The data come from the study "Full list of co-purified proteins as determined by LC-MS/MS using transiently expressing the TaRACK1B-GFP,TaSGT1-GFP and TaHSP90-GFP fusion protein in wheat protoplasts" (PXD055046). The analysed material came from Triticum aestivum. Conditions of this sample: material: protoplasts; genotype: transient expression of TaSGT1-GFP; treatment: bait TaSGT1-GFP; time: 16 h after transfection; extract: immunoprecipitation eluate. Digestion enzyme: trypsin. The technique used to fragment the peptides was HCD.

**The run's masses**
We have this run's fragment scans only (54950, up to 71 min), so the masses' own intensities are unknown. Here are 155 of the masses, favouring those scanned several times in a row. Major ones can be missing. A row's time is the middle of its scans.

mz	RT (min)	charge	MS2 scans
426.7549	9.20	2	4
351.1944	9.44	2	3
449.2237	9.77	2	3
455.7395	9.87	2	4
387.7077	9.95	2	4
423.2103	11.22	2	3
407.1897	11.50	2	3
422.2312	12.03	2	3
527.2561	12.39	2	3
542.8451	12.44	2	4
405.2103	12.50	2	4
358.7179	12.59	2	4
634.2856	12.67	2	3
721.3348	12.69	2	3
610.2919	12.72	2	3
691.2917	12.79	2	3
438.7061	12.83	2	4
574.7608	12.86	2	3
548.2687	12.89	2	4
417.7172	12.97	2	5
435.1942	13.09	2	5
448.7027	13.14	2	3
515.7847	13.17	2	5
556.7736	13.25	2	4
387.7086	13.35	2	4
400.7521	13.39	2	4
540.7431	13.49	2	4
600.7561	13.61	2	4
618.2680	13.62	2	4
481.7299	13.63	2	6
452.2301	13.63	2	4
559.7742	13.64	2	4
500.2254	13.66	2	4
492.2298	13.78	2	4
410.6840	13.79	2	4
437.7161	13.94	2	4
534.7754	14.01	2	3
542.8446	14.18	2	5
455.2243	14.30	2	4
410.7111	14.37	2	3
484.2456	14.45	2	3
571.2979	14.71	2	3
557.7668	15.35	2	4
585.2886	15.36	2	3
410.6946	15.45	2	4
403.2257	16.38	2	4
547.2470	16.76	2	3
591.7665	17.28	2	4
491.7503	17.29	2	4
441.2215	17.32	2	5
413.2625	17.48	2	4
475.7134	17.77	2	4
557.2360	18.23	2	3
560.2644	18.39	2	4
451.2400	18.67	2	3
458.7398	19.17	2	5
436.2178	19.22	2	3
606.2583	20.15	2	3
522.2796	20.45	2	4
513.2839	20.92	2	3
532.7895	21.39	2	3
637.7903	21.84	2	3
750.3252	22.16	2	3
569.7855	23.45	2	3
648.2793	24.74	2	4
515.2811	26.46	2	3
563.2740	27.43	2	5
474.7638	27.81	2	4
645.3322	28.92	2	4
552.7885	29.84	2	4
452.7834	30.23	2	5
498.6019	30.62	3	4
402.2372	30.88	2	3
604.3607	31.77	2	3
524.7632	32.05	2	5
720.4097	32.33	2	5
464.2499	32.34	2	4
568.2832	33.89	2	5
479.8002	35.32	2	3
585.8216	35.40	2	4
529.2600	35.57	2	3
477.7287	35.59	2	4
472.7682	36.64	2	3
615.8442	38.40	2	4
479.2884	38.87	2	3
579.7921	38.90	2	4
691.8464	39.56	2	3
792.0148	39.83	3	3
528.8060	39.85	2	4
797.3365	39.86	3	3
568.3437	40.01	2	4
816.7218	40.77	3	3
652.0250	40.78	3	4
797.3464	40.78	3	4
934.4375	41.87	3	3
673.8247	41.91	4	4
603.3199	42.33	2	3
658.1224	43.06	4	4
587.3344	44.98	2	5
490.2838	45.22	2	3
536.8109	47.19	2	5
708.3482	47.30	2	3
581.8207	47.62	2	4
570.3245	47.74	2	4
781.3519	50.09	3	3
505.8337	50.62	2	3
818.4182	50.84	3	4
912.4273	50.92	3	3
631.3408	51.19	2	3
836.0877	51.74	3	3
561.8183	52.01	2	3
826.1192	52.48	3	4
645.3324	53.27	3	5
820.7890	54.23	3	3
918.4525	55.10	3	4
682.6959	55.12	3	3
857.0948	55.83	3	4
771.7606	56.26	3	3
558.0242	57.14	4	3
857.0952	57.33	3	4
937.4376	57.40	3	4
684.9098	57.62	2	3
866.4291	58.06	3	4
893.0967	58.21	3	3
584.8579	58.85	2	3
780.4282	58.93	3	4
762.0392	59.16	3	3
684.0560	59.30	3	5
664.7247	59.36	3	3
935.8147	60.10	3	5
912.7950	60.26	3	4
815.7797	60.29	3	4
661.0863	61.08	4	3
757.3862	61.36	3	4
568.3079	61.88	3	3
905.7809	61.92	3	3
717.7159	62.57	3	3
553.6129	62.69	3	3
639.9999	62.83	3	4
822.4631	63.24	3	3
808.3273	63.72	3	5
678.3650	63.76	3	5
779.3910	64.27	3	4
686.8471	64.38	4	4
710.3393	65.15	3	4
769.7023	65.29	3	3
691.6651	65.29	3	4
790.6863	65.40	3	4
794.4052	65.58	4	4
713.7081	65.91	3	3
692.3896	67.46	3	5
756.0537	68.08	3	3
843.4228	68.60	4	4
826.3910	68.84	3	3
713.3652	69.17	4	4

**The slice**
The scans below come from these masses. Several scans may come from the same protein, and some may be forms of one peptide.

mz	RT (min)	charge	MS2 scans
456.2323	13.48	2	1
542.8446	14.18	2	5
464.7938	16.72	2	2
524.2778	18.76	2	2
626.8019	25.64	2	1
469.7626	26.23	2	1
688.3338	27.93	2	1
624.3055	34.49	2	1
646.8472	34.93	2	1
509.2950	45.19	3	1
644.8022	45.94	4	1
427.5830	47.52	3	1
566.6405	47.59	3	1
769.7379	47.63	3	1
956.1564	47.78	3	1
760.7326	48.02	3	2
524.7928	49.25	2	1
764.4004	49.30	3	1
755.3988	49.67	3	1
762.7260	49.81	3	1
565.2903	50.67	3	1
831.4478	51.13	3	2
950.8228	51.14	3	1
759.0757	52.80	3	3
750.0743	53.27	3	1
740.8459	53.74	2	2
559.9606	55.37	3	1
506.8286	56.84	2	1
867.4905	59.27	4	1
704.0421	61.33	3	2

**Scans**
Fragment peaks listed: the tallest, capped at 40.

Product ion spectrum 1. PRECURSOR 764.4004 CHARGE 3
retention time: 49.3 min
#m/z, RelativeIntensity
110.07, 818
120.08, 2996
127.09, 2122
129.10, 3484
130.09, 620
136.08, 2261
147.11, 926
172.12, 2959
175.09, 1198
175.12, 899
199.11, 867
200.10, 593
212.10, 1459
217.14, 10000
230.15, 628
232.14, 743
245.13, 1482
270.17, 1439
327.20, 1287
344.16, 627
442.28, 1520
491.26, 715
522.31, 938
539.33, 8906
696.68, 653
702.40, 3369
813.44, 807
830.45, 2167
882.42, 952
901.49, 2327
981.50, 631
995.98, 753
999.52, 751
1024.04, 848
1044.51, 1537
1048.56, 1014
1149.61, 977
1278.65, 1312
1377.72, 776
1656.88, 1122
Annotation:
- y1, 175.12
- y2, 232.14
- y4, 442.28
- y5, 539.33
- y5^2, 270.17
- y6, 702.40
- y7, 830.45
- y8, 901.49
- y9, 1048.56
- y10, 1149.61
- y11, 1278.65
- y12, 1377.72
- y18^2, 1024.04
- b2, 245.13
- y5-NH3, 522.31
- y7-NH3, 813.44
- y15-CH4SO, 1656.88
- a2, 217.14
- int PT, 199.11
- int AQ, 200.10
- int TK, 230.15
- int PTK, 327.20
- int PM[+15.9949]V, 344.16
- imm F, 120.08
- imm Y, 136.08
Matches:
#1 MIPTKPM[+15.9949]VVETFAQYPPLGR 0.99

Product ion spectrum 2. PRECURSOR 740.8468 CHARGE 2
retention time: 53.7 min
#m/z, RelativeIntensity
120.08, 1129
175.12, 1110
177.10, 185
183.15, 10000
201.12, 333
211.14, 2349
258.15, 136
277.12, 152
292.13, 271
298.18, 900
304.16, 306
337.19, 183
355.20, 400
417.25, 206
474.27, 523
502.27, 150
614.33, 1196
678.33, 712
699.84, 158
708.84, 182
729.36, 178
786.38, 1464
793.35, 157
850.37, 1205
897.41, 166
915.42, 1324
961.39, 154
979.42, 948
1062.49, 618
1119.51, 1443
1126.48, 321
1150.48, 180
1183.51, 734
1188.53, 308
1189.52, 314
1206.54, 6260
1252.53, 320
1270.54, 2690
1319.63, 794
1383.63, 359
Annotation:
- y1, 175.12
- y2, 304.16
- y3, 417.25
- y5, 678.33
- y6, 793.35
- y7, 850.37
- y8, 979.42
- y9, 1126.48
- y10, 1183.51
- y11, 1270.54
- y12, 1383.63
- b2, 211.14
- b3, 298.18
- b4, 355.20
- b5, 502.27
- y5-CH4SO, 614.33
- y6-CH4SO, 729.36
- y7-CH4SO, 786.38
- y8-CH4SO, 915.42
- y9-CH4SO, 1062.49
- y10-CH4SO, 1119.51
- y11-CH4SO, 1206.54
- y11-H2O, 1252.53
- y12-CH4SO, 1319.63
- b4-H2O, 337.19
- a2, 183.15
- a5, 474.27
- precursor-CH4SO^2, 708.84
- int IS, 201.12
- int ISG, 258.15
- int FE, 277.12
- int SGF, 292.13
- imm F, 120.08
Matches:
#1 PISGFEGDNM[+15.9949]IER 0.90

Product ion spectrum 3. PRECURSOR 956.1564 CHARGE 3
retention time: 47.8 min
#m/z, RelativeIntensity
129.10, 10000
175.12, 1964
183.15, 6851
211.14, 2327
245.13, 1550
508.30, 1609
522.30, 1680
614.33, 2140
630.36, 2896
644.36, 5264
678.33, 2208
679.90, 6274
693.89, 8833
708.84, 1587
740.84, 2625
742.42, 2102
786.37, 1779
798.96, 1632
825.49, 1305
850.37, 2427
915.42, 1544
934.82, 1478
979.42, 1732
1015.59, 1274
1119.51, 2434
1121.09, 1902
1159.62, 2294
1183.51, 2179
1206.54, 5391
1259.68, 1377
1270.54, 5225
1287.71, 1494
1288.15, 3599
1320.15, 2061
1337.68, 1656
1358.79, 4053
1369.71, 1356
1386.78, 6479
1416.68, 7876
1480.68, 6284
Annotation:
- y1, 175.12
- y5, 678.33
- y7, 850.37
- y8, 979.42
- y10, 1183.51
- y11, 1270.54
- y13, 1480.68
- y13^2, 740.84
- y23^2, 1320.15
- b9^2, 522.30
- b11, 1287.71
- b11^2, 644.36
- b12, 1386.78
- b12^2, 693.89
- b13^2, 742.42
- b14^2, 798.96
- y5-CH4SO, 614.33
- y7-CH4SO, 786.37
- y8-CH4SO, 915.42
- y10-CH4SO, 1119.51
- y11-CH4SO, 1206.54
- y13-CH4SO, 1416.68
- y13-CH4SO^2, 708.84
- y23-CH4SO^2, 1288.15
- b2-NH3, 211.14
- a12, 1358.79
- precursor-CH4SO^3, 934.82
- int PF, 245.13
Matches:
#1 KVGYNPDK[+42.0470]VPFVPISGFEGDNM[+15.9949]IER 0.35
#2 anything else 0.65

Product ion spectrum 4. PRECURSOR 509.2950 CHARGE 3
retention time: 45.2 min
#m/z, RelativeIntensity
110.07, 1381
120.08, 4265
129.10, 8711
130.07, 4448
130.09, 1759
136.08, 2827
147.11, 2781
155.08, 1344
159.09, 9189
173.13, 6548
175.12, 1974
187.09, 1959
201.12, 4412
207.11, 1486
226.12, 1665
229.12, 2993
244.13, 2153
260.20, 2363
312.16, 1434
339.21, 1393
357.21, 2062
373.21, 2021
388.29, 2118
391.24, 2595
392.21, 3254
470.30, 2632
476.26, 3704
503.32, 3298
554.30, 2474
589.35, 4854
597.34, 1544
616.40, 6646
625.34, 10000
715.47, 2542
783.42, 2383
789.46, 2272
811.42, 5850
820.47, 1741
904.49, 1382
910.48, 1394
Annotation:
- y1, 147.11
- y2, 260.20
- y3, 388.29
- y4, 503.32
- y5, 616.40
- y6, 715.47
- b3, 391.24
- b4, 554.30
- b5, 625.34
- b6, 811.42
- b7, 910.48
- y1-H2O, 129.10
- y1-NH3, 130.09
- a2, 207.11
- a5, 597.34
- a6, 783.42
- int LD-CO, 201.12
- int LD, 229.12
- int DK, 244.13
- int LDK, 357.21
- int LDKL, 470.30
- imm F, 120.08
- imm Y, 136.08
- imm W, 159.09
Matches:
#1 SFK[+28.0313]YAWVLDKLK 0.45
#2 SFK[+28.0313]YAWVLDKIK 0.45

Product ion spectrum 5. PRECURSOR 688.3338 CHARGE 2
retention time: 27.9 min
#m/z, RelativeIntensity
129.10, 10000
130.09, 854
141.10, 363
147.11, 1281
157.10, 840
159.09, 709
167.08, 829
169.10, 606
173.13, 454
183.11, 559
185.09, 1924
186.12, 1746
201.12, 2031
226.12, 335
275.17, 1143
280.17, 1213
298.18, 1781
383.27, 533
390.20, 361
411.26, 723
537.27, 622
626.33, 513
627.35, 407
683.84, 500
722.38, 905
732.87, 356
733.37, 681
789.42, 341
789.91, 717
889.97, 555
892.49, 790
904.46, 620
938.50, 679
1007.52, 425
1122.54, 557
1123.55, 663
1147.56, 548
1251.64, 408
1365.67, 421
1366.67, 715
Annotation:
- y1, 147.11
- y5, 627.35
- y7, 904.46
- y9, 1147.56
- y1-H2O, 129.10
- y1-NH3, 130.09
- y8-NH3^2, 537.27
- a2, 201.12
- imm W, 159.09
Matches:
#1 EVGWNYHETIK 0.90

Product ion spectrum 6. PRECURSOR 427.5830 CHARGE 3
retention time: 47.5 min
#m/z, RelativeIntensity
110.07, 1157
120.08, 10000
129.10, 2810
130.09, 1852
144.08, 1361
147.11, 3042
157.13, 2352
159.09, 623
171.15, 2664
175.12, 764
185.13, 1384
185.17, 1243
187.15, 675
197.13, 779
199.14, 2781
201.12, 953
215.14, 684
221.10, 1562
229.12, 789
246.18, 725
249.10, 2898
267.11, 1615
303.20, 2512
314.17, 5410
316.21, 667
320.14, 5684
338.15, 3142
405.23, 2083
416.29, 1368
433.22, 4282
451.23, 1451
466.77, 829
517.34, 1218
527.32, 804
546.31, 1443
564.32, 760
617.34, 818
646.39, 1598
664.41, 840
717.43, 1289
Annotation: no ion series assigned
Matches: unidentified

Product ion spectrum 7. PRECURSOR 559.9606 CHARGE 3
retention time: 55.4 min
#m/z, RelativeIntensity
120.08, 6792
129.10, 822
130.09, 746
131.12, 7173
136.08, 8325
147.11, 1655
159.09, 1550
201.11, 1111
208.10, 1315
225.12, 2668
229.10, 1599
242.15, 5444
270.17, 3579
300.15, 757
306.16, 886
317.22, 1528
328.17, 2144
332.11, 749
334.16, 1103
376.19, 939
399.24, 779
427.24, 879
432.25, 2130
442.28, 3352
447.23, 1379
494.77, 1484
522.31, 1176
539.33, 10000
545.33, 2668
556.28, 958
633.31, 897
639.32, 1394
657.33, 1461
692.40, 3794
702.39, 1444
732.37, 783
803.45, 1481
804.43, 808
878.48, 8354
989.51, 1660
Annotation:
- y4, 442.28
- y5, 539.33
- y5^2, 270.17
- y6, 702.39
- y7, 803.45
- b2, 229.10
- b3, 328.17
- b4, 427.24
- b5, 556.28
- b6, 657.33
- y5-NH3, 522.31
- b6-H2O, 639.32
- a2, 201.11
- imm F, 120.08
- imm Y, 136.08
Matches:
#1 PMVVETFATYPPLGR 0.99

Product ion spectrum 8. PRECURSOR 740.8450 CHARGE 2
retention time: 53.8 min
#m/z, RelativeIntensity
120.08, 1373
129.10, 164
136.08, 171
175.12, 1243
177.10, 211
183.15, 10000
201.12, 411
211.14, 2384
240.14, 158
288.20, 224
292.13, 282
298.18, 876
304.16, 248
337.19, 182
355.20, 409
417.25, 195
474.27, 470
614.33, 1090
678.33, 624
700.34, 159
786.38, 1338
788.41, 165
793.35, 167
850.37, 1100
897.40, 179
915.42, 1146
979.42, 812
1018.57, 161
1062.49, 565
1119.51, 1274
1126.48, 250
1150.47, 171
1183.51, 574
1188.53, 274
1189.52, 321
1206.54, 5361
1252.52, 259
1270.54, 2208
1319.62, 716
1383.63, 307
The same precursor as scan 2 and at about the same time. The peaks in common include that scan's y5, y6, y7, y8, y9, y10, y11 and y12.
Annotation:
- y1, 175.12
- y2, 304.16
- y3, 417.25
- y5, 678.33
- y6, 793.35
- y7, 850.37
- y8, 979.42
- y9, 1126.48
- y10, 1183.51
- y11, 1270.54
- y12, 1383.63
- b2, 211.14
- b3, 298.18
- b4, 355.20
- y5-CH4SO, 614.33
- y7-CH4SO, 786.38
- y8-CH4SO, 915.42
- y9-CH4SO, 1062.49
- y10-CH4SO, 1119.51
- y11-CH4SO, 1206.54
- y11-H2O, 1252.52
- y12-CH4SO, 1319.62
- b4-H2O, 337.19
- a2, 183.15
- int IS, 201.12
- int SGF, 292.13
- imm F, 120.08
Matches:
#1 PISGFEGDNM[+15.9949]IER 0.90

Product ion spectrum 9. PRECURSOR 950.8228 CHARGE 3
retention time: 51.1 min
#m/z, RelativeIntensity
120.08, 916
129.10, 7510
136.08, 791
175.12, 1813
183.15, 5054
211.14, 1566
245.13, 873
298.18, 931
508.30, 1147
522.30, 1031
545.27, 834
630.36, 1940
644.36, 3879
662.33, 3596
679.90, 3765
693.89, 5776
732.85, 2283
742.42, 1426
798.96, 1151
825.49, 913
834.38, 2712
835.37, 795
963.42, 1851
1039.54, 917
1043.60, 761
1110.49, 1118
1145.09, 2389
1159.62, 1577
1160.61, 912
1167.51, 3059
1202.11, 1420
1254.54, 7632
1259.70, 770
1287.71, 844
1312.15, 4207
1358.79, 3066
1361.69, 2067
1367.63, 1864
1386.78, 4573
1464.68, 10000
Annotation:
- y1, 175.12
- y5, 662.33
- y7, 834.38
- y8, 963.42
- y9, 1110.49
- y10, 1167.51
- y11, 1254.54
- y12, 1367.63
- y13, 1464.68
- y13^2, 732.85
- y20^2, 1145.09
- y21^2, 1202.11
- y23^2, 1312.15
- y24^2, 1361.69
- b9, 1043.60
- b9^2, 522.30
- b11, 1287.71
- b11^2, 644.36
- b12, 1386.78
- b12^2, 693.89
- b13^2, 742.42
- b14^2, 798.96
- b2-NH3, 211.14
- b5-NH3, 545.27
- a12, 1358.79
- int PF, 245.13
- int PIS, 298.18
- imm F, 120.08
- imm Y, 136.08
Matches:
#1 KVGYNPDK[+42.0470]VPFVPISGFEGDNMIER 0.85
#2 anything else 0.15

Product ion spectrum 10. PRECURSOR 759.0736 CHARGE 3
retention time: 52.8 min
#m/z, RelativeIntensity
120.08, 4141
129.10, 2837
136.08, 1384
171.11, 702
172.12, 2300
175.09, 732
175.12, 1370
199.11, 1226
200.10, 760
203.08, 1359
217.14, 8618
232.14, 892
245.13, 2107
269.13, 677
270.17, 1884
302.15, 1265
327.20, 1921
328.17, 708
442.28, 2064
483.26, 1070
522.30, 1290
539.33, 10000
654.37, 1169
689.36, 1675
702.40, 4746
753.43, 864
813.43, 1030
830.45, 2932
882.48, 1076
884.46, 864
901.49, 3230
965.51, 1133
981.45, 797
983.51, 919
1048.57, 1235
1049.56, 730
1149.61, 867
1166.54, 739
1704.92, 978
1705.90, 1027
Compared with scan 1, this peptide measures about 15.98 Da lighter. Shared peaks include that scan's y4, y5, y5^2, y6, y7, y8, y9 and y10.
Annotation:
- y1, 175.12
- y2, 232.14
- y4, 442.28
- y5, 539.33
- y5^2, 270.17
- y6, 702.40
- y7, 830.45
- y8, 901.49
- y9, 1048.57
- y10, 1149.61
- y12^2, 689.36
- b2, 245.13
- y5-NH3, 522.30
- y7-NH3, 813.43
- y8-NH3, 884.46
- a2, 217.14
- int LG, 171.11
- int PT, 199.11
- int AQ, 200.10
- int PTK, 327.20
- int PTKPMV, 654.37
- imm F, 120.08
- imm Y, 136.08
Matches:
#1 MIPTKPMVVETFAQYPPLGR 0.98

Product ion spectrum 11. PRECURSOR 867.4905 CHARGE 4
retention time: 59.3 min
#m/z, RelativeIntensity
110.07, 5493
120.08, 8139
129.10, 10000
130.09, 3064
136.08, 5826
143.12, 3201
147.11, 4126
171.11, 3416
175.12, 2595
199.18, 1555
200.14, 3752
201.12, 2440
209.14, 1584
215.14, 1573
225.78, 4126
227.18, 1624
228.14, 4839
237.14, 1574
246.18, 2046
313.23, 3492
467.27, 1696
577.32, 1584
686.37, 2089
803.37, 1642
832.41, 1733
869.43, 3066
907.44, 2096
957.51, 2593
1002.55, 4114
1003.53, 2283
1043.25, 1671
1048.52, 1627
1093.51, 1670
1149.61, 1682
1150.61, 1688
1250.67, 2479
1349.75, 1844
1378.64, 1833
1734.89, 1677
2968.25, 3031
Annotation:
- y1, 147.11
- y2, 246.18
- y5, 577.32
- y10, 1002.55
- y11, 1149.61
- y12, 1250.67
- y13, 1349.75
- b2, 171.11
- b3, 228.14
- y1-H2O, 129.10
- y1-NH3, 130.09
- a2, 143.12
- a3, 200.14
- imm F, 120.08
Matches:
#1 IGGIGTVPVGRVETGVIKPGMVVTFGPTGLTTEVK 0.45
#2 IGGIGTVPVGRVETGVLKPGMVVTFGPTGLTTEVK 0.45

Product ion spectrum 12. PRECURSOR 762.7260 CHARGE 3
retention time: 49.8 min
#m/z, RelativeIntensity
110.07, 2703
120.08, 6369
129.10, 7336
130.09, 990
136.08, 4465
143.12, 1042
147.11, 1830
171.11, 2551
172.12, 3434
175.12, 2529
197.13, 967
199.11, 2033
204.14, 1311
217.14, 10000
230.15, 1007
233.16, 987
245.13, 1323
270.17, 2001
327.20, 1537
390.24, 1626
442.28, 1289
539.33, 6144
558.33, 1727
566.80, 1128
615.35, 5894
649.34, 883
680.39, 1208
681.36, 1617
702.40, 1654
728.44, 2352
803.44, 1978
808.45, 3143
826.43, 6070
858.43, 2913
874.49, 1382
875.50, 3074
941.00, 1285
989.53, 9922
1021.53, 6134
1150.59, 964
Annotation:
- y1, 175.12
- y4, 442.28
- y5, 539.33
- y5^2, 270.17
- y6, 702.40
- y7, 803.44
- y8, 874.49
- y15^2, 858.43
- y18^3, 681.36
- b2, 245.13
- y15-CH4SO^2, 826.43
- a2, 217.14
- int LG-CO, 143.12
- int LG, 171.11
- int PT, 199.11
- int TK, 230.15
- int PTK, 327.20
- imm F, 120.08
- imm Y, 136.08
Matches:
#1 MIPTKPM[+15.9949]VVETFATYPPLGR with a sodium ion in place of a proton (+21.982 Da); the site is not settled 0.40
#2 anything else 0.60

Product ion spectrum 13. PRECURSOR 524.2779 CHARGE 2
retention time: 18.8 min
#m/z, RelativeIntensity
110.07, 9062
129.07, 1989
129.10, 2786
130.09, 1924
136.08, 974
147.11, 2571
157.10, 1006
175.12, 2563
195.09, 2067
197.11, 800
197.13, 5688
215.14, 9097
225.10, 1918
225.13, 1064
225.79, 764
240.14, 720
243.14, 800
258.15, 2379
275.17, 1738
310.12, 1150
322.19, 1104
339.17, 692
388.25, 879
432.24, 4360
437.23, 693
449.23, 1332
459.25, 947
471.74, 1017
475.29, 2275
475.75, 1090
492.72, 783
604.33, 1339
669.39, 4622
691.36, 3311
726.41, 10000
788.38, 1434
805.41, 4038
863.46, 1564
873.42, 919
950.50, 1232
Annotation:
- y1, 175.12
- y2, 322.19
- y3, 459.25
- y5, 669.39
- y6, 726.41
- y7, 863.46
- y7^2, 432.24
- y8, 950.50
- y8^2, 475.75
- b8^2, 437.23
- a2, 157.10
- int HG, 195.09
- int SH-CO, 197.11
- int SH, 225.10
- imm H, 110.07
Matches:
#1 PSHGPIHFR 0.99

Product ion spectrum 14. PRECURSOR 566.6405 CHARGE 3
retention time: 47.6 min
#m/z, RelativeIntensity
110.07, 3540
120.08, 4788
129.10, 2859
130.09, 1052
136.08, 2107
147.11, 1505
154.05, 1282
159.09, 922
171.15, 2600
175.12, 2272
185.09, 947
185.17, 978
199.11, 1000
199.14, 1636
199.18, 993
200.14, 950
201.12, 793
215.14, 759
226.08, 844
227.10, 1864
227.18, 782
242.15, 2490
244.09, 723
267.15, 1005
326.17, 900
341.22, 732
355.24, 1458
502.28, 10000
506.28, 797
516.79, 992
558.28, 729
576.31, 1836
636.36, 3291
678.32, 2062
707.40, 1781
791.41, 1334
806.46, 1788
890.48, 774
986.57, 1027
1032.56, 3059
Annotation:
- y1, 147.11
- y6, 576.31
- y10, 986.57
- y1-H2O, 129.10
- y1-NH3, 130.09
- imm H, 110.07
- imm F, 120.08
Matches:
#1 SM[+15.9949]LNIHPSLLPAFGGK 0.45
#2 anything else 0.55

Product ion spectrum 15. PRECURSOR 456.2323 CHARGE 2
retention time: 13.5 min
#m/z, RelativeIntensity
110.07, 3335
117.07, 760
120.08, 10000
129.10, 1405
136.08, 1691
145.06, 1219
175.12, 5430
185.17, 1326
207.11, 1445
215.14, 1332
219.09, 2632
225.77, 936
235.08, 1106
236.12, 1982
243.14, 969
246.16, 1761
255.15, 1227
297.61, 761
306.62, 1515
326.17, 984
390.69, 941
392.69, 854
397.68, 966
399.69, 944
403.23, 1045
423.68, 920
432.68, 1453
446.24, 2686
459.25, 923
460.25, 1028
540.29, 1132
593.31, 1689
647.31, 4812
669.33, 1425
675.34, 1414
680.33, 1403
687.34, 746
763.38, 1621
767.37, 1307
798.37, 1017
Annotation:
- y1, 175.12
- y3, 403.23
- y4, 540.29
- y5, 669.33
- y6, 798.37
- y6^2, 399.69
- b2, 243.14
- y5-H2O^2, 326.17
- y6-H2O^2, 390.69
- a2, 215.14
- imm H, 110.07
Matches:
#1 LEEHLDR 0.95

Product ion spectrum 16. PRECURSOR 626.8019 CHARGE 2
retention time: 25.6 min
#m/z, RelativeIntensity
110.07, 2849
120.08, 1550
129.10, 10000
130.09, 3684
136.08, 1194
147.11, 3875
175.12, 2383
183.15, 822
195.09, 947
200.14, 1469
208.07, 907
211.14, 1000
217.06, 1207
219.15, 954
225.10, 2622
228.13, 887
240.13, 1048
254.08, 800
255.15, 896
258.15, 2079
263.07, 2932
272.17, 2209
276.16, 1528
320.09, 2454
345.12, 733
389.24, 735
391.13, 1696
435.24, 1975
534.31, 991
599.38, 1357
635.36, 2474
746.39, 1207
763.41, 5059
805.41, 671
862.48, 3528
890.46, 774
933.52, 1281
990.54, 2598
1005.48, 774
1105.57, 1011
Annotation:
- y1, 175.12
- y2, 272.17
- y3, 435.24
- y4, 534.31
- y5, 635.36
- y6, 763.41
- y7, 862.48
- y8, 933.52
- y9, 990.54
- y10, 1105.57
- b2, 263.07
- b3, 320.09
- b4, 391.13
- y2-NH3, 255.15
- y6-NH3, 746.39
- int VQ-CO, 200.14
- int VQ, 228.13
- imm Y, 136.08
Matches:
#1 M[+15.9949]DGAVQTVYPR 0.99

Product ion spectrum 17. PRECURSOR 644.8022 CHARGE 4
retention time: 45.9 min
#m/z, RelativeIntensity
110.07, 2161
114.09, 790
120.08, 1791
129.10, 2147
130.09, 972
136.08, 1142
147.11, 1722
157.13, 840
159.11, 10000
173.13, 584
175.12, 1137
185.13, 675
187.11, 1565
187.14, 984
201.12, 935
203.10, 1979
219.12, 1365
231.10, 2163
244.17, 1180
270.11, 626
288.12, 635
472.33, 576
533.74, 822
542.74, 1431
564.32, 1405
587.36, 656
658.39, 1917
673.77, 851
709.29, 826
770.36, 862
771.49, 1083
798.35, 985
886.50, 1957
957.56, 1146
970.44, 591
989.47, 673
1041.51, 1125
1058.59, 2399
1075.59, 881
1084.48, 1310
Annotation:
- y1, 147.11
- y5, 564.32
- b2, 187.11
- b9^2, 533.74
- b12^2, 709.29
- y1-H2O, 129.10
- y1-NH3, 130.09
- a2, 159.11
- int PGD, 270.11
- imm H, 110.07
- imm F, 120.08
Matches:
#1 SVEM[+15.9949]HHESLLEALPGDNVGFNVK + a potassium ion in place of a proton (+37.956 Da) (site open) 0.35
#2 anything else 0.65

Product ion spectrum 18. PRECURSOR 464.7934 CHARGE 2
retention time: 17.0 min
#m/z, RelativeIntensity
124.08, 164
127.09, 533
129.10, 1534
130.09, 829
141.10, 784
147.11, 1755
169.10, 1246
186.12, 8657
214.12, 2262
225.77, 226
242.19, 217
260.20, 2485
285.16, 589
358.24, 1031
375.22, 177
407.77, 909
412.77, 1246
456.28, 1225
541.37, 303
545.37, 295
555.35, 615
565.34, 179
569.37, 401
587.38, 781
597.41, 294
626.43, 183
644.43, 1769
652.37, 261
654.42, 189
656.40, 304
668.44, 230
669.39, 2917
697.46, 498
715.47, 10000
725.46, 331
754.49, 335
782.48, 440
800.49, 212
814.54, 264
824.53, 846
Annotation:
- y1, 147.11
- y2, 260.20
- y3, 375.22
- y4, 545.37
- y5, 644.43
- y6, 715.47
- y6^2, 358.24
- y7, 814.54
- y7^2, 407.77
- b2, 214.12
- b3, 285.16
- b6, 669.39
- b7, 782.48
- y1-H2O, 129.10
- y1-NH3, 130.09
- y2-H2O, 242.19
- y5-H2O, 626.43
- y6-H2O, 697.46
- b6-NH3, 652.37
- a2, 186.12
- a7, 754.49
- precursor-NH3^2, 456.28
Matches:
#1 NVAVK[+42.0470]DLK 0.90

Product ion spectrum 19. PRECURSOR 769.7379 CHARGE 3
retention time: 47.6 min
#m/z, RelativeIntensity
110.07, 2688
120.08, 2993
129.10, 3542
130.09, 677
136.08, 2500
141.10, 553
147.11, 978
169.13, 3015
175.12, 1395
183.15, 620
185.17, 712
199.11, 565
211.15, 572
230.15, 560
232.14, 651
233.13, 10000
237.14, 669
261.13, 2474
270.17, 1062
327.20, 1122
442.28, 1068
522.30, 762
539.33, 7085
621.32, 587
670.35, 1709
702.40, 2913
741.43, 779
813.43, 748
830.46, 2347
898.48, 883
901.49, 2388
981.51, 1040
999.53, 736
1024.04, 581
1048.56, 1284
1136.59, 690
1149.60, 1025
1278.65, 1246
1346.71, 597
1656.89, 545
Relative to scan 1, this peptide measures about 16.01 Da heavier. The peaks in common include scan 1's y5^2, y6, y7, y8, y9, y10, y11 and y18^2.
Annotation:
- y1, 175.12
- y2, 232.14
- y4, 442.28
- y5, 539.33
- y5^2, 270.17
- y6, 702.40
- y7, 830.46
- y8, 901.49
- y9, 1048.56
- y10, 1149.60
- y11, 1278.65
- y18^2, 1024.04
- b2, 261.13
- y5-NH3, 522.30
- y7-NH3, 813.43
- y15-CH4SO, 1656.89
- b11-H2O^2, 621.32
- a2, 233.13
- int IP-CO, 183.15
- int PT, 199.11
- int IP, 211.15
- int TK, 230.15
- int PTK, 327.20
- imm F, 120.08
- imm Y, 136.08
Matches:
#1 M[+15.9949]IPTKPM[+15.9949]VVETFAQYPPLGR 0.99

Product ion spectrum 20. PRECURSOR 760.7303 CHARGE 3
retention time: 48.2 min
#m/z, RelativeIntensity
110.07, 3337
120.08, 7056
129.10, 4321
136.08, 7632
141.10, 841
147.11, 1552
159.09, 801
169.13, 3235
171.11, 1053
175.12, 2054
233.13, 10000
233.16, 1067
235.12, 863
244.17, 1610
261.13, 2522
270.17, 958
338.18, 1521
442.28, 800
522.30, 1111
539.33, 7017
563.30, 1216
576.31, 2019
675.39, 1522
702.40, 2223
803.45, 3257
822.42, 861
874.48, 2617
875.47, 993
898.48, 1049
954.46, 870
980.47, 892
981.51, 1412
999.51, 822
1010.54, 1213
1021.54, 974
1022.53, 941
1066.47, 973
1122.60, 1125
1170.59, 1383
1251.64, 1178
Against scan 7, the neutral mass is about 602.31 Da heavier. Recurring here: scan 7's y4, y5, y5^2, y6 and y7.
Annotation:
- y1, 175.12
- y4, 442.28
- y5, 539.33
- y5^2, 270.17
- y6, 702.40
- y7, 803.45
- y8, 874.48
- y9, 1021.54
- y10, 1122.60
- y11, 1251.64
- y18^2, 1010.54
- b2, 261.13
- y5-NH3, 522.30
- a2, 233.13
- int LG, 171.11
- imm F, 120.08
- imm Y, 136.08
Matches:
#1 M[+15.9949]IPTKPM[+15.9949]VVETFATYPPLGR 0.99

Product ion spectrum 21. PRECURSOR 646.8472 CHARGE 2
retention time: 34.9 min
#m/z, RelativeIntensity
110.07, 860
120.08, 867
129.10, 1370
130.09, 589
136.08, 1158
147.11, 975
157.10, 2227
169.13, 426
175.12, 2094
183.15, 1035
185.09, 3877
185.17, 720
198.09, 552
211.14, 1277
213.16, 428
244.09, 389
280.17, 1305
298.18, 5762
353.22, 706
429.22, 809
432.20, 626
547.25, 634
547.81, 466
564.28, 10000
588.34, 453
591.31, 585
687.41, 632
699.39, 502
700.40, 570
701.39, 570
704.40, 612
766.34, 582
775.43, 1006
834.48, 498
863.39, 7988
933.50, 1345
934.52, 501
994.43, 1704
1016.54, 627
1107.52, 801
Annotation:
- y1, 175.12
- y5, 591.31
- y6, 704.40
- y7, 775.43
- y9, 933.50
- b2, 213.16
- y10-CH4SO, 1016.54
- b4-H2O, 429.22
- a2, 185.17
Matches:
#1 VLM[+15.9949]SAALSSELR 0.90
Probably mixed in: SPLMPSDPYER (2+, m/z 646.30): b2 185.09, b3 298.18, y4 564.28, y6 766.34, y7 863.39, y8 994.43, y9 1107.52

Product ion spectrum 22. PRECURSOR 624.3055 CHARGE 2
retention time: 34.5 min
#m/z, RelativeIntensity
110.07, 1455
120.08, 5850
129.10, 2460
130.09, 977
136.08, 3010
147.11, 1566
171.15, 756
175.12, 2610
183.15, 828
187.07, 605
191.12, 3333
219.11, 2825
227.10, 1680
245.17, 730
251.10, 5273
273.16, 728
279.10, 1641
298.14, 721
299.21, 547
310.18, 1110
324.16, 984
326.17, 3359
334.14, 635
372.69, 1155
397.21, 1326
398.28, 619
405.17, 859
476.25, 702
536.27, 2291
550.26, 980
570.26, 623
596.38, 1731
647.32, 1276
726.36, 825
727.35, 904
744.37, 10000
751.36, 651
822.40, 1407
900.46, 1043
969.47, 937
Annotation:
- y1, 175.12
- y4, 550.26
- y5, 647.32
- y5^2, 324.16
- y6, 744.37
- y6^2, 372.69
- y8, 900.46
- b2, 219.11
- y6-H2O, 726.36
- y6-NH3, 727.35
- a2, 191.12
- int EG, 187.07
- int FEG, 334.14
- int PPPYD, 570.26
- imm F, 120.08
- imm Y, 136.08
Matches:
#1 AFEGVPPPYDR 0.99
Probably mixed in: DYFANTPEYK (2+, m/z 624.28): y1 147.11, b2 279.10, y2 310.18, y4 536.27, y6 751.36, y7 822.40, y8 969.47

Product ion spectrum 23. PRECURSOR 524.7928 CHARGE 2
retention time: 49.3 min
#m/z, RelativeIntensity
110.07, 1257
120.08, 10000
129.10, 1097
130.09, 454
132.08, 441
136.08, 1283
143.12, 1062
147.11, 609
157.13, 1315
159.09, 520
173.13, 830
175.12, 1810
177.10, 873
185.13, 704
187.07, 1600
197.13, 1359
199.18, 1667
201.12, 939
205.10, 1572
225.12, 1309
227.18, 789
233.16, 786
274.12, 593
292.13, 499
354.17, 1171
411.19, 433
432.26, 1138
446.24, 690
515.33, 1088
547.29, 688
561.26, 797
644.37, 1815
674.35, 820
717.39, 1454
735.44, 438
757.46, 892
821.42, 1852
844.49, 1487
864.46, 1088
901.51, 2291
Annotation:
- y1, 175.12
- y4, 515.33
- y5, 644.37
- y6, 757.46
- y7, 844.49
- y8, 901.51
- b2, 205.10
- b3, 292.13
- b3-H2O, 274.12
- a2, 177.10
- int SL-CO, 173.13
- int LL-CO, 199.18
- int SL, 201.12
- int LL, 227.18
- imm F, 120.08
Matches:
#1 FGSLENLLR 0.99

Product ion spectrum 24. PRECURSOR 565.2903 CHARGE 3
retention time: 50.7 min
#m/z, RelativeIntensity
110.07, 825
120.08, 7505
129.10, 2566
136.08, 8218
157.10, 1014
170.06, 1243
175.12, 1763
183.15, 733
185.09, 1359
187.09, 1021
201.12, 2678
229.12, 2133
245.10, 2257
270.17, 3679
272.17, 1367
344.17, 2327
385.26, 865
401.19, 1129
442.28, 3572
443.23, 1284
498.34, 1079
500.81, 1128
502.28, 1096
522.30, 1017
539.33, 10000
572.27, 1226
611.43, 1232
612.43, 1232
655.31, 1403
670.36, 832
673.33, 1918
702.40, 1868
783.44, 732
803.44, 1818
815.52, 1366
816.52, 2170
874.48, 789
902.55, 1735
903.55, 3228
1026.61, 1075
Compared with scan 7, this peptide measures about 15.99 Da heavier. Recurring here: scan 7's y4, y5, y5^2, y6 and y7. Moved by the same mass: scan 7's b3 to 344.17, b5 to 572.27, b6 to 673.33.
Annotation:
- y1, 175.12
- y4, 442.28
- y5, 539.33
- y5^2, 270.17
- y6, 702.40
- y7, 803.44
- y8, 874.48
- b2, 245.10
- b3, 344.17
- b5, 572.27
- b6, 673.33
- y5-NH3, 522.30
- b6-H2O, 655.31
- int VE-CO, 201.12
- int VE, 229.12
- imm F, 120.08
- imm Y, 136.08
Matches:
#1 PM[+15.9949]VVETFATYPPLGR 0.90
#2 P[+15.9949]MVVETFATYPPLGR 0.05

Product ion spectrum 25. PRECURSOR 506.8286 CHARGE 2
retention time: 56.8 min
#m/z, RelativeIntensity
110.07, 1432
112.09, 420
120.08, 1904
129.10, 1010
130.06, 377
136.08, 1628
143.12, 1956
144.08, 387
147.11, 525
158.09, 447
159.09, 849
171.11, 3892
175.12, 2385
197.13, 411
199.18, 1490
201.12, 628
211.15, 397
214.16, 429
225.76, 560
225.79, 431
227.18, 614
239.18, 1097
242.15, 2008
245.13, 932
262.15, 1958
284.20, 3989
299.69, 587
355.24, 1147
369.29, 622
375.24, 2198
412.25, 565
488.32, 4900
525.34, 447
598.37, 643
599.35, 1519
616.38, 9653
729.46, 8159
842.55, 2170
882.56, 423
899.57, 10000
Annotation:
- y1, 175.12
- y2, 262.15
- y3, 375.24
- y4, 488.32
- y5, 616.38
- y6, 729.46
- y7, 842.55
- y8, 899.57
- b2, 171.11
- b3, 284.20
- b5, 525.34
- y1-NH3, 158.09
- y2-NH3, 245.13
- y5-H2O, 598.37
- y5-NH3, 599.35
- y5-H2O^2, 299.69
- a2, 143.12
- int LL-CO, 199.18
- int IS, 201.12
- int LQ-CO, 214.16
- int LL, 227.18
- int LQ, 242.15
- int LLQ, 355.24
- int GLLQ, 412.25
- imm R-NH3, 112.09
Matches:
#1 IGLLQLISR 0.99

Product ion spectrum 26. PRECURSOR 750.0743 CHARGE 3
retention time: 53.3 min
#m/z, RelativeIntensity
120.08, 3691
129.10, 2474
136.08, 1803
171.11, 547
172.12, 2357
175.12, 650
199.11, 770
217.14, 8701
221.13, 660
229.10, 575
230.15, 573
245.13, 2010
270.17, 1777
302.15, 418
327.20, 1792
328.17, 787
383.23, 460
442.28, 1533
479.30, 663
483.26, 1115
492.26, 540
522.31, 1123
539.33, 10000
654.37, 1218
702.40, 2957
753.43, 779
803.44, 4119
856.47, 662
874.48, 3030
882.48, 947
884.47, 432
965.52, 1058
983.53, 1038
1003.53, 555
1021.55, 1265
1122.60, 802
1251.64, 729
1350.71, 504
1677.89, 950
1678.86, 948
Against scan 20, this peptide measures about 31.97 Da lighter. Recurring here: scan 20's y5, y5^2, y6, y7, y8, y9, y10 and y11.
Annotation:
- y1, 175.12
- y4, 442.28
- y5, 539.33
- y5^2, 270.17
- y6, 702.40
- y7, 803.44
- y8, 874.48
- y9, 1021.55
- y10, 1122.60
- y11, 1251.64
- y12, 1350.71
- b2, 245.13
- y5-NH3, 522.31
- y8-H2O, 856.47
- a2, 217.14
- int LG, 171.11
- int PT, 199.11
- int TK, 230.15
- int PTK, 327.20
- int PTKPMV, 654.37
- imm F, 120.08
- imm Y, 136.08
Matches:
#1 MIPTKPMVVETFATYPPLGR 0.90

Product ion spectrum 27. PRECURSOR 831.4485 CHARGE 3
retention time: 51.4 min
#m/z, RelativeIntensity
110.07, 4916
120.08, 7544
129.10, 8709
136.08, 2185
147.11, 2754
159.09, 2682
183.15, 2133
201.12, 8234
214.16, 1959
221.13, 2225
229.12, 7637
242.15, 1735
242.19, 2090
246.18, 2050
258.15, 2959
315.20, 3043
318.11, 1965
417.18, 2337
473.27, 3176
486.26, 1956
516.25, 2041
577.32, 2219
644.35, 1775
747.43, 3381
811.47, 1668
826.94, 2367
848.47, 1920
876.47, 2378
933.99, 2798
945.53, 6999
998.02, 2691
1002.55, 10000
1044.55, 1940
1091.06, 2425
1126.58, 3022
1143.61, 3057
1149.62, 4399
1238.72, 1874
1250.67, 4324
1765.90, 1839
Annotation:
- y1, 147.11
- y2, 246.18
- y5, 577.32
- y7, 747.43
- y8, 848.47
- y9, 945.53
- y9^2, 473.27
- y10, 1002.55
- y11, 1149.62
- y12, 1250.67
- y16^2, 826.94
- y17, 1765.90
- b2, 229.12
- b5, 486.26
- b10, 1044.55
- b11, 1143.61
- y1-H2O, 129.10
- b11-NH3, 1126.58
- a2, 201.12
- int KP[+15.9949]-CO, 214.16
- int KP[+15.9949], 242.15
- int IK, 242.19
- int TGV, 258.15
- int P[+15.9949]GM[+15.9949], 318.11
- int P[+15.9949]GM[+15.9949]V, 417.18
- int P[+15.9949]GM[+15.9949]VV, 516.25
- imm F, 120.08
Matches:
#1 VETGVIKP[+15.9949]GM[+15.9949]VVTFGPTGLTTEVK 0.45
#2 VETGVLKP[+15.9949]GM[+15.9949]VVTFGPTGLTTEVK 0.45

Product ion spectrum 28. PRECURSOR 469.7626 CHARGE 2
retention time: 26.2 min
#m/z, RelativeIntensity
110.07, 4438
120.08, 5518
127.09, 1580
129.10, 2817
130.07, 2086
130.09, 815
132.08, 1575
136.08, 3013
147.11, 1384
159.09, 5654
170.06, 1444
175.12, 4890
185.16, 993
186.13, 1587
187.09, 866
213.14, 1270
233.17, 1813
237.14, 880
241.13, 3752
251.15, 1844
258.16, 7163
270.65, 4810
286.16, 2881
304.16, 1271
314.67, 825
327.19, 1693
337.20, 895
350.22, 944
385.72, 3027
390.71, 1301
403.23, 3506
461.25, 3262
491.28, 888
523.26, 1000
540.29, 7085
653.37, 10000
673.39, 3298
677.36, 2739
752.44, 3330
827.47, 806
Annotation:
- y1, 175.12
- y2, 304.16
- y3, 403.23
- y4, 540.29
- y4^2, 270.65
- y5, 653.37
- y5^2, 327.19
- y6, 752.44
- b2, 286.16
- y4-NH3, 523.26
- a2, 258.16
- precursor-NH3^2, 461.25
- int HV, 237.14
- int IH, 251.15
- int VIH, 350.22
- imm H, 110.07
- imm W, 159.09
Matches:
#1 WVIHVER 0.99

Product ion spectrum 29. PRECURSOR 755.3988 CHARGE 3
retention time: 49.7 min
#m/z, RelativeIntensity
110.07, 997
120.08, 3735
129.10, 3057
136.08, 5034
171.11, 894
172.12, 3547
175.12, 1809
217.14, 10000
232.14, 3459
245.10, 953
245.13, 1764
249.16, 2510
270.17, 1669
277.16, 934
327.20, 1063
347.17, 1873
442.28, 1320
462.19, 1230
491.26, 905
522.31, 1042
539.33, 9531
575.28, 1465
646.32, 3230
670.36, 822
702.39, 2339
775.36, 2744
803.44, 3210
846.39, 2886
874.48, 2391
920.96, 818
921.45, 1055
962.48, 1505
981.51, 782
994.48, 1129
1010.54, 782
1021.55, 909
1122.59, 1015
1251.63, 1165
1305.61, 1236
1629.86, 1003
Against scan 20, the neutral mass is about 15.99 Da lighter. Recurring here: scan 20's y5^2, y6, y7, y8, y9, y10, y11 and y18^2. Moved by the same mass: that scan's b2 to 245.13.
Annotation:
- y1, 175.12
- y2, 232.14
- y4, 442.28
- y5, 539.33
- y5^2, 270.17
- y6, 702.39
- y7, 803.44
- y8, 874.48
- y9, 1021.55
- y10, 1122.59
- y11, 1251.63
- y18^2, 1010.54
- b2, 245.13
- y5-NH3, 522.31
- y15-CH4SO, 1629.86
- a2, 217.14
- int LG, 171.11
- int PM[+15.9949], 245.10
- int PTK, 327.20
- int PTKPM[+15.9949]V, 670.36
- imm F, 120.08
- imm Y, 136.08
Matches:
#1 MIPTKPM[+15.9949]VVETFATYPPLGR 0.99
Probably mixed in: LYM[+15.9949]EARPLEEGLAEAIDDGR (3+, m/z 755.37): b2 277.16, y3 347.17, y4 462.19, y5 575.28, y6 646.32, y7 775.36, y8 846.39

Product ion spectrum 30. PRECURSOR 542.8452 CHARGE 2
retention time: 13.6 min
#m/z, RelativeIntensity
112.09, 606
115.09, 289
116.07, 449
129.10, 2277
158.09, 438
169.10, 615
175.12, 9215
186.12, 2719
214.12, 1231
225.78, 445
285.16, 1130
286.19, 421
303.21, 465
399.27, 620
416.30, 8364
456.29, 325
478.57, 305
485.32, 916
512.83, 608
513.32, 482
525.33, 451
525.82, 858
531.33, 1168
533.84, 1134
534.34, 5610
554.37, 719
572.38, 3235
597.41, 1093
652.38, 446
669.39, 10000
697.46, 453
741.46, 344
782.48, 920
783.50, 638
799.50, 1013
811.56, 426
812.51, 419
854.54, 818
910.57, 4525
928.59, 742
Compared with scan 18, the neutral mass is about 156.10 Da heavier. The peaks in common include scan 18's b2, b3, b6 and b7. Shifted by that mass: that scan's y1 to 303.21 (y2 here), y2 to 416.30 (y3 here), y3 to 531.33 (y4 here).
Annotation:
- y1, 175.12
- y2, 303.21
- y3, 416.30
- y4, 531.33
- b2, 214.12
- b3, 285.16
- b5, 554.37
- b6, 669.39
- b7, 782.48
- b8, 910.57
- y1-NH3, 158.09
- y2-NH3, 286.19
- y3-NH3, 399.27
- y4-H2O, 513.32
- y7-NH3, 854.54
- a2, 186.12
- precursor-H2O^2, 533.84
- precursor-NH3^2, 534.34
- int AVK[+42.0470]D, 456.29
- imm R-NH3, 112.09
Matches:
#1 NVAVK[+42.0470]DLKR 0.85
#2 anything else 0.15

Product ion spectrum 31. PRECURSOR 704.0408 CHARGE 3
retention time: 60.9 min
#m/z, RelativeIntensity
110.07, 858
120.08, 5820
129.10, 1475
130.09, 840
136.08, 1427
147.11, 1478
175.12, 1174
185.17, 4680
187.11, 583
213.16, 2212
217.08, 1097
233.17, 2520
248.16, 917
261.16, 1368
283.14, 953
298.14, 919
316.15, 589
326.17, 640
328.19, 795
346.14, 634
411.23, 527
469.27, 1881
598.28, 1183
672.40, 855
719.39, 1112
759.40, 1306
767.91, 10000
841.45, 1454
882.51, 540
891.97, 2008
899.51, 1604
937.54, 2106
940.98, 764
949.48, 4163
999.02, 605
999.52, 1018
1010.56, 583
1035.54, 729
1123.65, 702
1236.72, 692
Annotation:
- y1, 175.12
- y8, 937.54
- y8^2, 469.27
- y13^2, 719.39
- y14^2, 767.91
- y15^2, 841.45
- y16^2, 891.97
- y17^2, 949.48
- y18^2, 999.02
- b2, 213.16
- b3, 328.19
- y9-NH3, 1035.54
- y14-NH3^2, 759.40
- y17-NH3^2, 940.98
- b4-H2O, 411.23
- a2, 185.17
- int DT, 217.08
- int PGQ, 283.14
- int VDT-H2O, 298.14
- int VDT, 316.15
- int PGQSID, 598.28
- imm F, 120.08
- y18^2 M+1, 999.52
Matches:
#1 IVDTFPGQSIDFFGALRAR 0.45
#2 LVDTFPGQSIDFFGALRAR 0.45

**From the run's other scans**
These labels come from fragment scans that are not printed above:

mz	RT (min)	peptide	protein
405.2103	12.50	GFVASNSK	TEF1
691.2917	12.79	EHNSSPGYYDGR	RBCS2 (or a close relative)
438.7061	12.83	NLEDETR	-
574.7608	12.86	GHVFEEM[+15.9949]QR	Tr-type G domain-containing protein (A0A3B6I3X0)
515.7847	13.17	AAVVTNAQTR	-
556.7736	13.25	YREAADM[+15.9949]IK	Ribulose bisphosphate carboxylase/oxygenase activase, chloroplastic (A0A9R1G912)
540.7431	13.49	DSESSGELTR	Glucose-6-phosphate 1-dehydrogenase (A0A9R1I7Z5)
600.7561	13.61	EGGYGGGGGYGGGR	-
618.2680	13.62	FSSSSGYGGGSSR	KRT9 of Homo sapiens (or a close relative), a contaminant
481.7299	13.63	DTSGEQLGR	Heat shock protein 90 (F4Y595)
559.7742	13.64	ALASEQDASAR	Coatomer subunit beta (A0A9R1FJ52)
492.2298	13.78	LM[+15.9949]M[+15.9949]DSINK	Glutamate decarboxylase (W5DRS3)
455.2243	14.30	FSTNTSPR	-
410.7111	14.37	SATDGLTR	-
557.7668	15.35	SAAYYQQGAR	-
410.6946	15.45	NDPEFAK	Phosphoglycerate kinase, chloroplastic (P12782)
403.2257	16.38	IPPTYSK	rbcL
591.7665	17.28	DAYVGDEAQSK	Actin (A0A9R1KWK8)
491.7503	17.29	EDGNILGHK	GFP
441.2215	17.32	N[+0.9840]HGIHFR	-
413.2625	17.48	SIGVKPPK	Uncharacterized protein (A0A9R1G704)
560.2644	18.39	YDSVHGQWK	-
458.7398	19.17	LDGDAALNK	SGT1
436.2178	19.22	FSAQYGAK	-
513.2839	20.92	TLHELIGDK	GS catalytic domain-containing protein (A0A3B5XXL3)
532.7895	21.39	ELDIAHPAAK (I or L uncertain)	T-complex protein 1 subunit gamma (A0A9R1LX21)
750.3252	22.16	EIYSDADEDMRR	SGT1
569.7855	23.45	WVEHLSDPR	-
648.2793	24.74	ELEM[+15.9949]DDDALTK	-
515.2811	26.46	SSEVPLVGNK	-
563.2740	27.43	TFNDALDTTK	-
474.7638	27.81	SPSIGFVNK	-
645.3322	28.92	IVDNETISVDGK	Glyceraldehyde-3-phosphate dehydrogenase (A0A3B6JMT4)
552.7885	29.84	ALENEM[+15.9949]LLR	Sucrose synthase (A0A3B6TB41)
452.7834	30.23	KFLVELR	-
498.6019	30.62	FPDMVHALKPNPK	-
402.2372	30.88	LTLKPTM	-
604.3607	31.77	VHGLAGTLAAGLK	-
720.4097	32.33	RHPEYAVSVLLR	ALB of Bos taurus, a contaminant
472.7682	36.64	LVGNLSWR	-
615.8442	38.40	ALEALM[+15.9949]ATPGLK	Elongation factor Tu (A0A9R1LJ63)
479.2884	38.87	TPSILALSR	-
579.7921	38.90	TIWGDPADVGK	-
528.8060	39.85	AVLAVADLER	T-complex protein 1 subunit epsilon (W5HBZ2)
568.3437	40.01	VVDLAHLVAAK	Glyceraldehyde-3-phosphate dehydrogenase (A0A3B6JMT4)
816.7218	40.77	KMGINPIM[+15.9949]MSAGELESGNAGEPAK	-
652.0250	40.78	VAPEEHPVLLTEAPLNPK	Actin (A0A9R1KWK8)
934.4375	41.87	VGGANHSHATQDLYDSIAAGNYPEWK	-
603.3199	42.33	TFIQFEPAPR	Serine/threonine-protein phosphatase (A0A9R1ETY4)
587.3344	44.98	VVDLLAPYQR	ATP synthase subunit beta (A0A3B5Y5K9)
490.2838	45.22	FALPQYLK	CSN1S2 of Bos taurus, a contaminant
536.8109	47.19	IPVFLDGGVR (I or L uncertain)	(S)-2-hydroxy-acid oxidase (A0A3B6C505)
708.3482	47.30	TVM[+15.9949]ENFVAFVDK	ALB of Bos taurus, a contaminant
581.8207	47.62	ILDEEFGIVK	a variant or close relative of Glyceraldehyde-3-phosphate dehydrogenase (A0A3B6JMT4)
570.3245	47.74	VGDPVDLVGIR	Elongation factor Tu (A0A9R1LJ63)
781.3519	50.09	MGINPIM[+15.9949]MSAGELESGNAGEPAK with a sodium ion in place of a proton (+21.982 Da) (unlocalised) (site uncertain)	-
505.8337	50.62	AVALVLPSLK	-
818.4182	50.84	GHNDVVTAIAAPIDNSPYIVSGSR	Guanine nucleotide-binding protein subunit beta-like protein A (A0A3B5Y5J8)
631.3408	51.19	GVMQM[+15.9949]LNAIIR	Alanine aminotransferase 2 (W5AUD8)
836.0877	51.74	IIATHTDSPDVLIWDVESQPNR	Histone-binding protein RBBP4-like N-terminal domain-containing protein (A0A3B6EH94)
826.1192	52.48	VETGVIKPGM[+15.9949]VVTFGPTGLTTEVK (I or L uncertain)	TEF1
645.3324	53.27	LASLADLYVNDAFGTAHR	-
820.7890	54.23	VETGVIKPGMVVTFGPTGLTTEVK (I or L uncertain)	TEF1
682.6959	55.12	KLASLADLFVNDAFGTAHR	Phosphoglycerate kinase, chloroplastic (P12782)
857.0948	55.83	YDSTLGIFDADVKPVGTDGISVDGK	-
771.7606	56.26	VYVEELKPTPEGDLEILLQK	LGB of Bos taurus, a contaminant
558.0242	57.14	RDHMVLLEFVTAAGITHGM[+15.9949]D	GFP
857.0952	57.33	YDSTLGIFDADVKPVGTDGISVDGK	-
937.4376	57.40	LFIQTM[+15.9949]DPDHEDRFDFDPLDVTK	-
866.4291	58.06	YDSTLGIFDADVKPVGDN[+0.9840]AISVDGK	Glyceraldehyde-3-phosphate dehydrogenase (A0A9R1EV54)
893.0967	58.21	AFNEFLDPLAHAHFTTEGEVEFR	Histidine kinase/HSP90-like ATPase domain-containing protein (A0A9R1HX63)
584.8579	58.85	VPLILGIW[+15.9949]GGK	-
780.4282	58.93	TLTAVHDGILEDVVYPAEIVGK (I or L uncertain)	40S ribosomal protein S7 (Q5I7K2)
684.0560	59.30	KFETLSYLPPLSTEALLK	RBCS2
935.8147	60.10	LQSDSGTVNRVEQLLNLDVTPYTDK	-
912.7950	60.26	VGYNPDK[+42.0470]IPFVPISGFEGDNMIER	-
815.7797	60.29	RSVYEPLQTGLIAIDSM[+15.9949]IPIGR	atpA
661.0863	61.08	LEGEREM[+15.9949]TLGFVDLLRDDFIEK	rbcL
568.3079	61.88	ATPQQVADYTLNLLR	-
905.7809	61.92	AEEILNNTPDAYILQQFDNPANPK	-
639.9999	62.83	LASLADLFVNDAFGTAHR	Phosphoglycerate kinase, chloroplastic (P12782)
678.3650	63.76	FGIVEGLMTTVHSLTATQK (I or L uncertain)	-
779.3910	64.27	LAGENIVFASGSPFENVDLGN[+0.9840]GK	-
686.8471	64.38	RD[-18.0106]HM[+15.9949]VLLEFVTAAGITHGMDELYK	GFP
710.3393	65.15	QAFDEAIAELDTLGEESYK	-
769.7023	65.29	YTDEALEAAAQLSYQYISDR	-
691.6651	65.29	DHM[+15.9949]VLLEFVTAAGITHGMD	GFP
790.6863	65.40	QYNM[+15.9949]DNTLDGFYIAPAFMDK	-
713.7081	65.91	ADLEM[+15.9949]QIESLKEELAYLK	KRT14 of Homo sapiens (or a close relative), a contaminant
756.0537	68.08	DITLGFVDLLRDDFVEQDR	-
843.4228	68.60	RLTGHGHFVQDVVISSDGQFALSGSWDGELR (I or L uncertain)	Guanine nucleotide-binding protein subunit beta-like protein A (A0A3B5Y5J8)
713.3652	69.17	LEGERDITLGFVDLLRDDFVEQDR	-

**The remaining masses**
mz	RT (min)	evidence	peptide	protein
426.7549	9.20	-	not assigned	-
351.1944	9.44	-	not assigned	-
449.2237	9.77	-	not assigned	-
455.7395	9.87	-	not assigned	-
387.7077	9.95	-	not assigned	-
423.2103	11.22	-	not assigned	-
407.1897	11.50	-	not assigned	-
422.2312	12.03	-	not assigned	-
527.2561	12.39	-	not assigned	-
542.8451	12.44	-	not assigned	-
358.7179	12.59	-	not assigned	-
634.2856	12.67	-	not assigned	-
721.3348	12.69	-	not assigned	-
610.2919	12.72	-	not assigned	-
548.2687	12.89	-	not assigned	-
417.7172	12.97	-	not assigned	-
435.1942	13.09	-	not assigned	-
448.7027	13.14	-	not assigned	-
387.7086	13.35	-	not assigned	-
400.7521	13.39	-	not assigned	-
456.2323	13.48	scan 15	LEEHLDR	-
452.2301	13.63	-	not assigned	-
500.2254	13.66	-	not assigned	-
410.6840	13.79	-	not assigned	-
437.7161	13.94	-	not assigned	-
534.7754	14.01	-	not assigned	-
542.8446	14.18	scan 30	NVAVK[+42.0470]DLKR	TEF1
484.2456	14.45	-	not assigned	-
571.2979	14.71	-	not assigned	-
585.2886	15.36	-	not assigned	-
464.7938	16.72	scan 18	NVAVK[+42.0470]DLK	TEF1
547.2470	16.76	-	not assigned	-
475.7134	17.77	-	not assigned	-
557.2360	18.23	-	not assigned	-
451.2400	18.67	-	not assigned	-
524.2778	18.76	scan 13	PSHGPIHFR	60S ribosomal protein L13a (A0A9R1ETM1)
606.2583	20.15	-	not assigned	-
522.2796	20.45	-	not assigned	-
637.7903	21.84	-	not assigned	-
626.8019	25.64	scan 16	M[+15.9949]DGAVQTVYPR	-
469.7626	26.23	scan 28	WVIHVER	KOW domain-containing protein (W5D739)
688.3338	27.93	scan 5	EVGWNYHETIK	60S ribosomal protein L13a (A0A9R1ETM1)
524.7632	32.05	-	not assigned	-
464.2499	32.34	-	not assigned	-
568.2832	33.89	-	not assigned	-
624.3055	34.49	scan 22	AFEGVPPPYDR	60S ribosomal protein L13a (A0A9R1ETM1)
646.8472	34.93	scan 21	VLM[+15.9949]SAALSSELR	KOW domain-containing protein (W5D739)
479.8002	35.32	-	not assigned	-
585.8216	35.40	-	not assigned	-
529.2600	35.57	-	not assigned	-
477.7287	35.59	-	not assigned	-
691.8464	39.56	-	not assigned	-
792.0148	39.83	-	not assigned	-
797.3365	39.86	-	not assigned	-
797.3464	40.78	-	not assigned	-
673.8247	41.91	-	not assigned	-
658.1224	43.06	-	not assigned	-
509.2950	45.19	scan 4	SFK[+28.0313]YAWVLDKLK (I or L uncertain)	TEF1
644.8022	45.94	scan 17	SVEM[+15.9949]HHESLLEALPGDNVGFNVK plus a potassium ion in place of a proton (+37.956 Da), site not determined (only a guess)	TEF1, if the peptide is right
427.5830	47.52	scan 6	not assigned	-
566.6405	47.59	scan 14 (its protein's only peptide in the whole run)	SM[+15.9949]LNIHPSLLPAFGGK (only a guess)	Phosphoribosylglycinamide formyltransferase, chloroplastic (A0A3B6TPJ4), if the peptide is right (rests on one peptide)
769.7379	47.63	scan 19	M[+15.9949]IPTKPM[+15.9949]VVETFAQYPPLGR	a variant or close relative of TEF1
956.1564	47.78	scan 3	KVGYNPDK[+42.0470]VPFVPISGFEGDNM[+15.9949]IER (only a guess)	TEF1, if the peptide is right
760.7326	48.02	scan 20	M[+15.9949]IPTKPM[+15.9949]VVETFATYPPLGR	TEF1
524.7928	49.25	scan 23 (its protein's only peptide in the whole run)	FGSLENLLR	5'-3' exonuclease domain-containing protein (A0A3B6JMK7) (rests on one peptide)
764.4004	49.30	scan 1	MIPTKPM[+15.9949]VVETFAQYPPLGR	a variant or close relative of TEF1
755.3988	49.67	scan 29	MIPTKPM[+15.9949]VVETFATYPPLGR	TEF1
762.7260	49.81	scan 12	MIPTKPM[+15.9949]VVETFATYPPLGR + a sodium ion in place of a proton (+21.982 Da) (site open) (only a guess)	TEF1, if the peptide is right
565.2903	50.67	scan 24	PM[+15.9949]VVETFATYPPLGR (site uncertain)	TEF1
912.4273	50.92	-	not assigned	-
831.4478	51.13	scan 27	VETGVIKP[+15.9949]GM[+15.9949]VVTFGPTGLTTEVK (I or L uncertain)	TEF1
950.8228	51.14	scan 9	KVGYNPDK[+42.0470]VPFVPISGFEGDNMIER	TEF1
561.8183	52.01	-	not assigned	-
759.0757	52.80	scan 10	MIPTKPMVVETFAQYPPLGR	a variant or close relative of TEF1
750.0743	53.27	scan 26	MIPTKPMVVETFATYPPLGR	TEF1
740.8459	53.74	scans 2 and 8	PISGFEGDNM[+15.9949]IER	TEF1
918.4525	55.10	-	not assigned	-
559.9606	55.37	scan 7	PMVVETFATYPPLGR	TEF1
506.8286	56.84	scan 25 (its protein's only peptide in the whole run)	IGLLQLISR	T-complex protein 11 (A0A9R1I8I1) (rests on one peptide)
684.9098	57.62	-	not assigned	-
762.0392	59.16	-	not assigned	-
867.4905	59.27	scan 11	IGGIGTVPVGRVETGVIKPGMVVTFGPTGLTTEVK (I or L uncertain)	TEF1
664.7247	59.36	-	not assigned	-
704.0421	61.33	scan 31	IVDTFPGQSIDFFGALRAR (I or L uncertain)	-
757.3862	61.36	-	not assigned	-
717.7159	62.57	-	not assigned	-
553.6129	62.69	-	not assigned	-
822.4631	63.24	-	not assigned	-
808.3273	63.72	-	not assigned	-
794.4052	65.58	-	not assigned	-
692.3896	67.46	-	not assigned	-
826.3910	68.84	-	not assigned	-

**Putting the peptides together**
- Scans 1, 2, 4, 7, 8, 9, 10, 11, 18, 19, 20, 24, 26, 27, 29 and 30: 10 peptides of Elongation factor 1-alpha (TEF1, Q03033) or of its close relatives. Scans 3, 12 and 17 may belong here too.
- Scans 5, 13 and 22: 3 peptides of 60S ribosomal protein L13a (CAMPLR22A2D_LOCUS2599, A0A9R1ETM1). These scans cover residues 71-79, 109-119 and 149-159 of its 206 residues.
- Scans 21 and 28: 2 peptides of KOW domain-containing protein (LOC123069181, W5D739). These scans cover residues 28-39 and 77-83 of its 157 residues.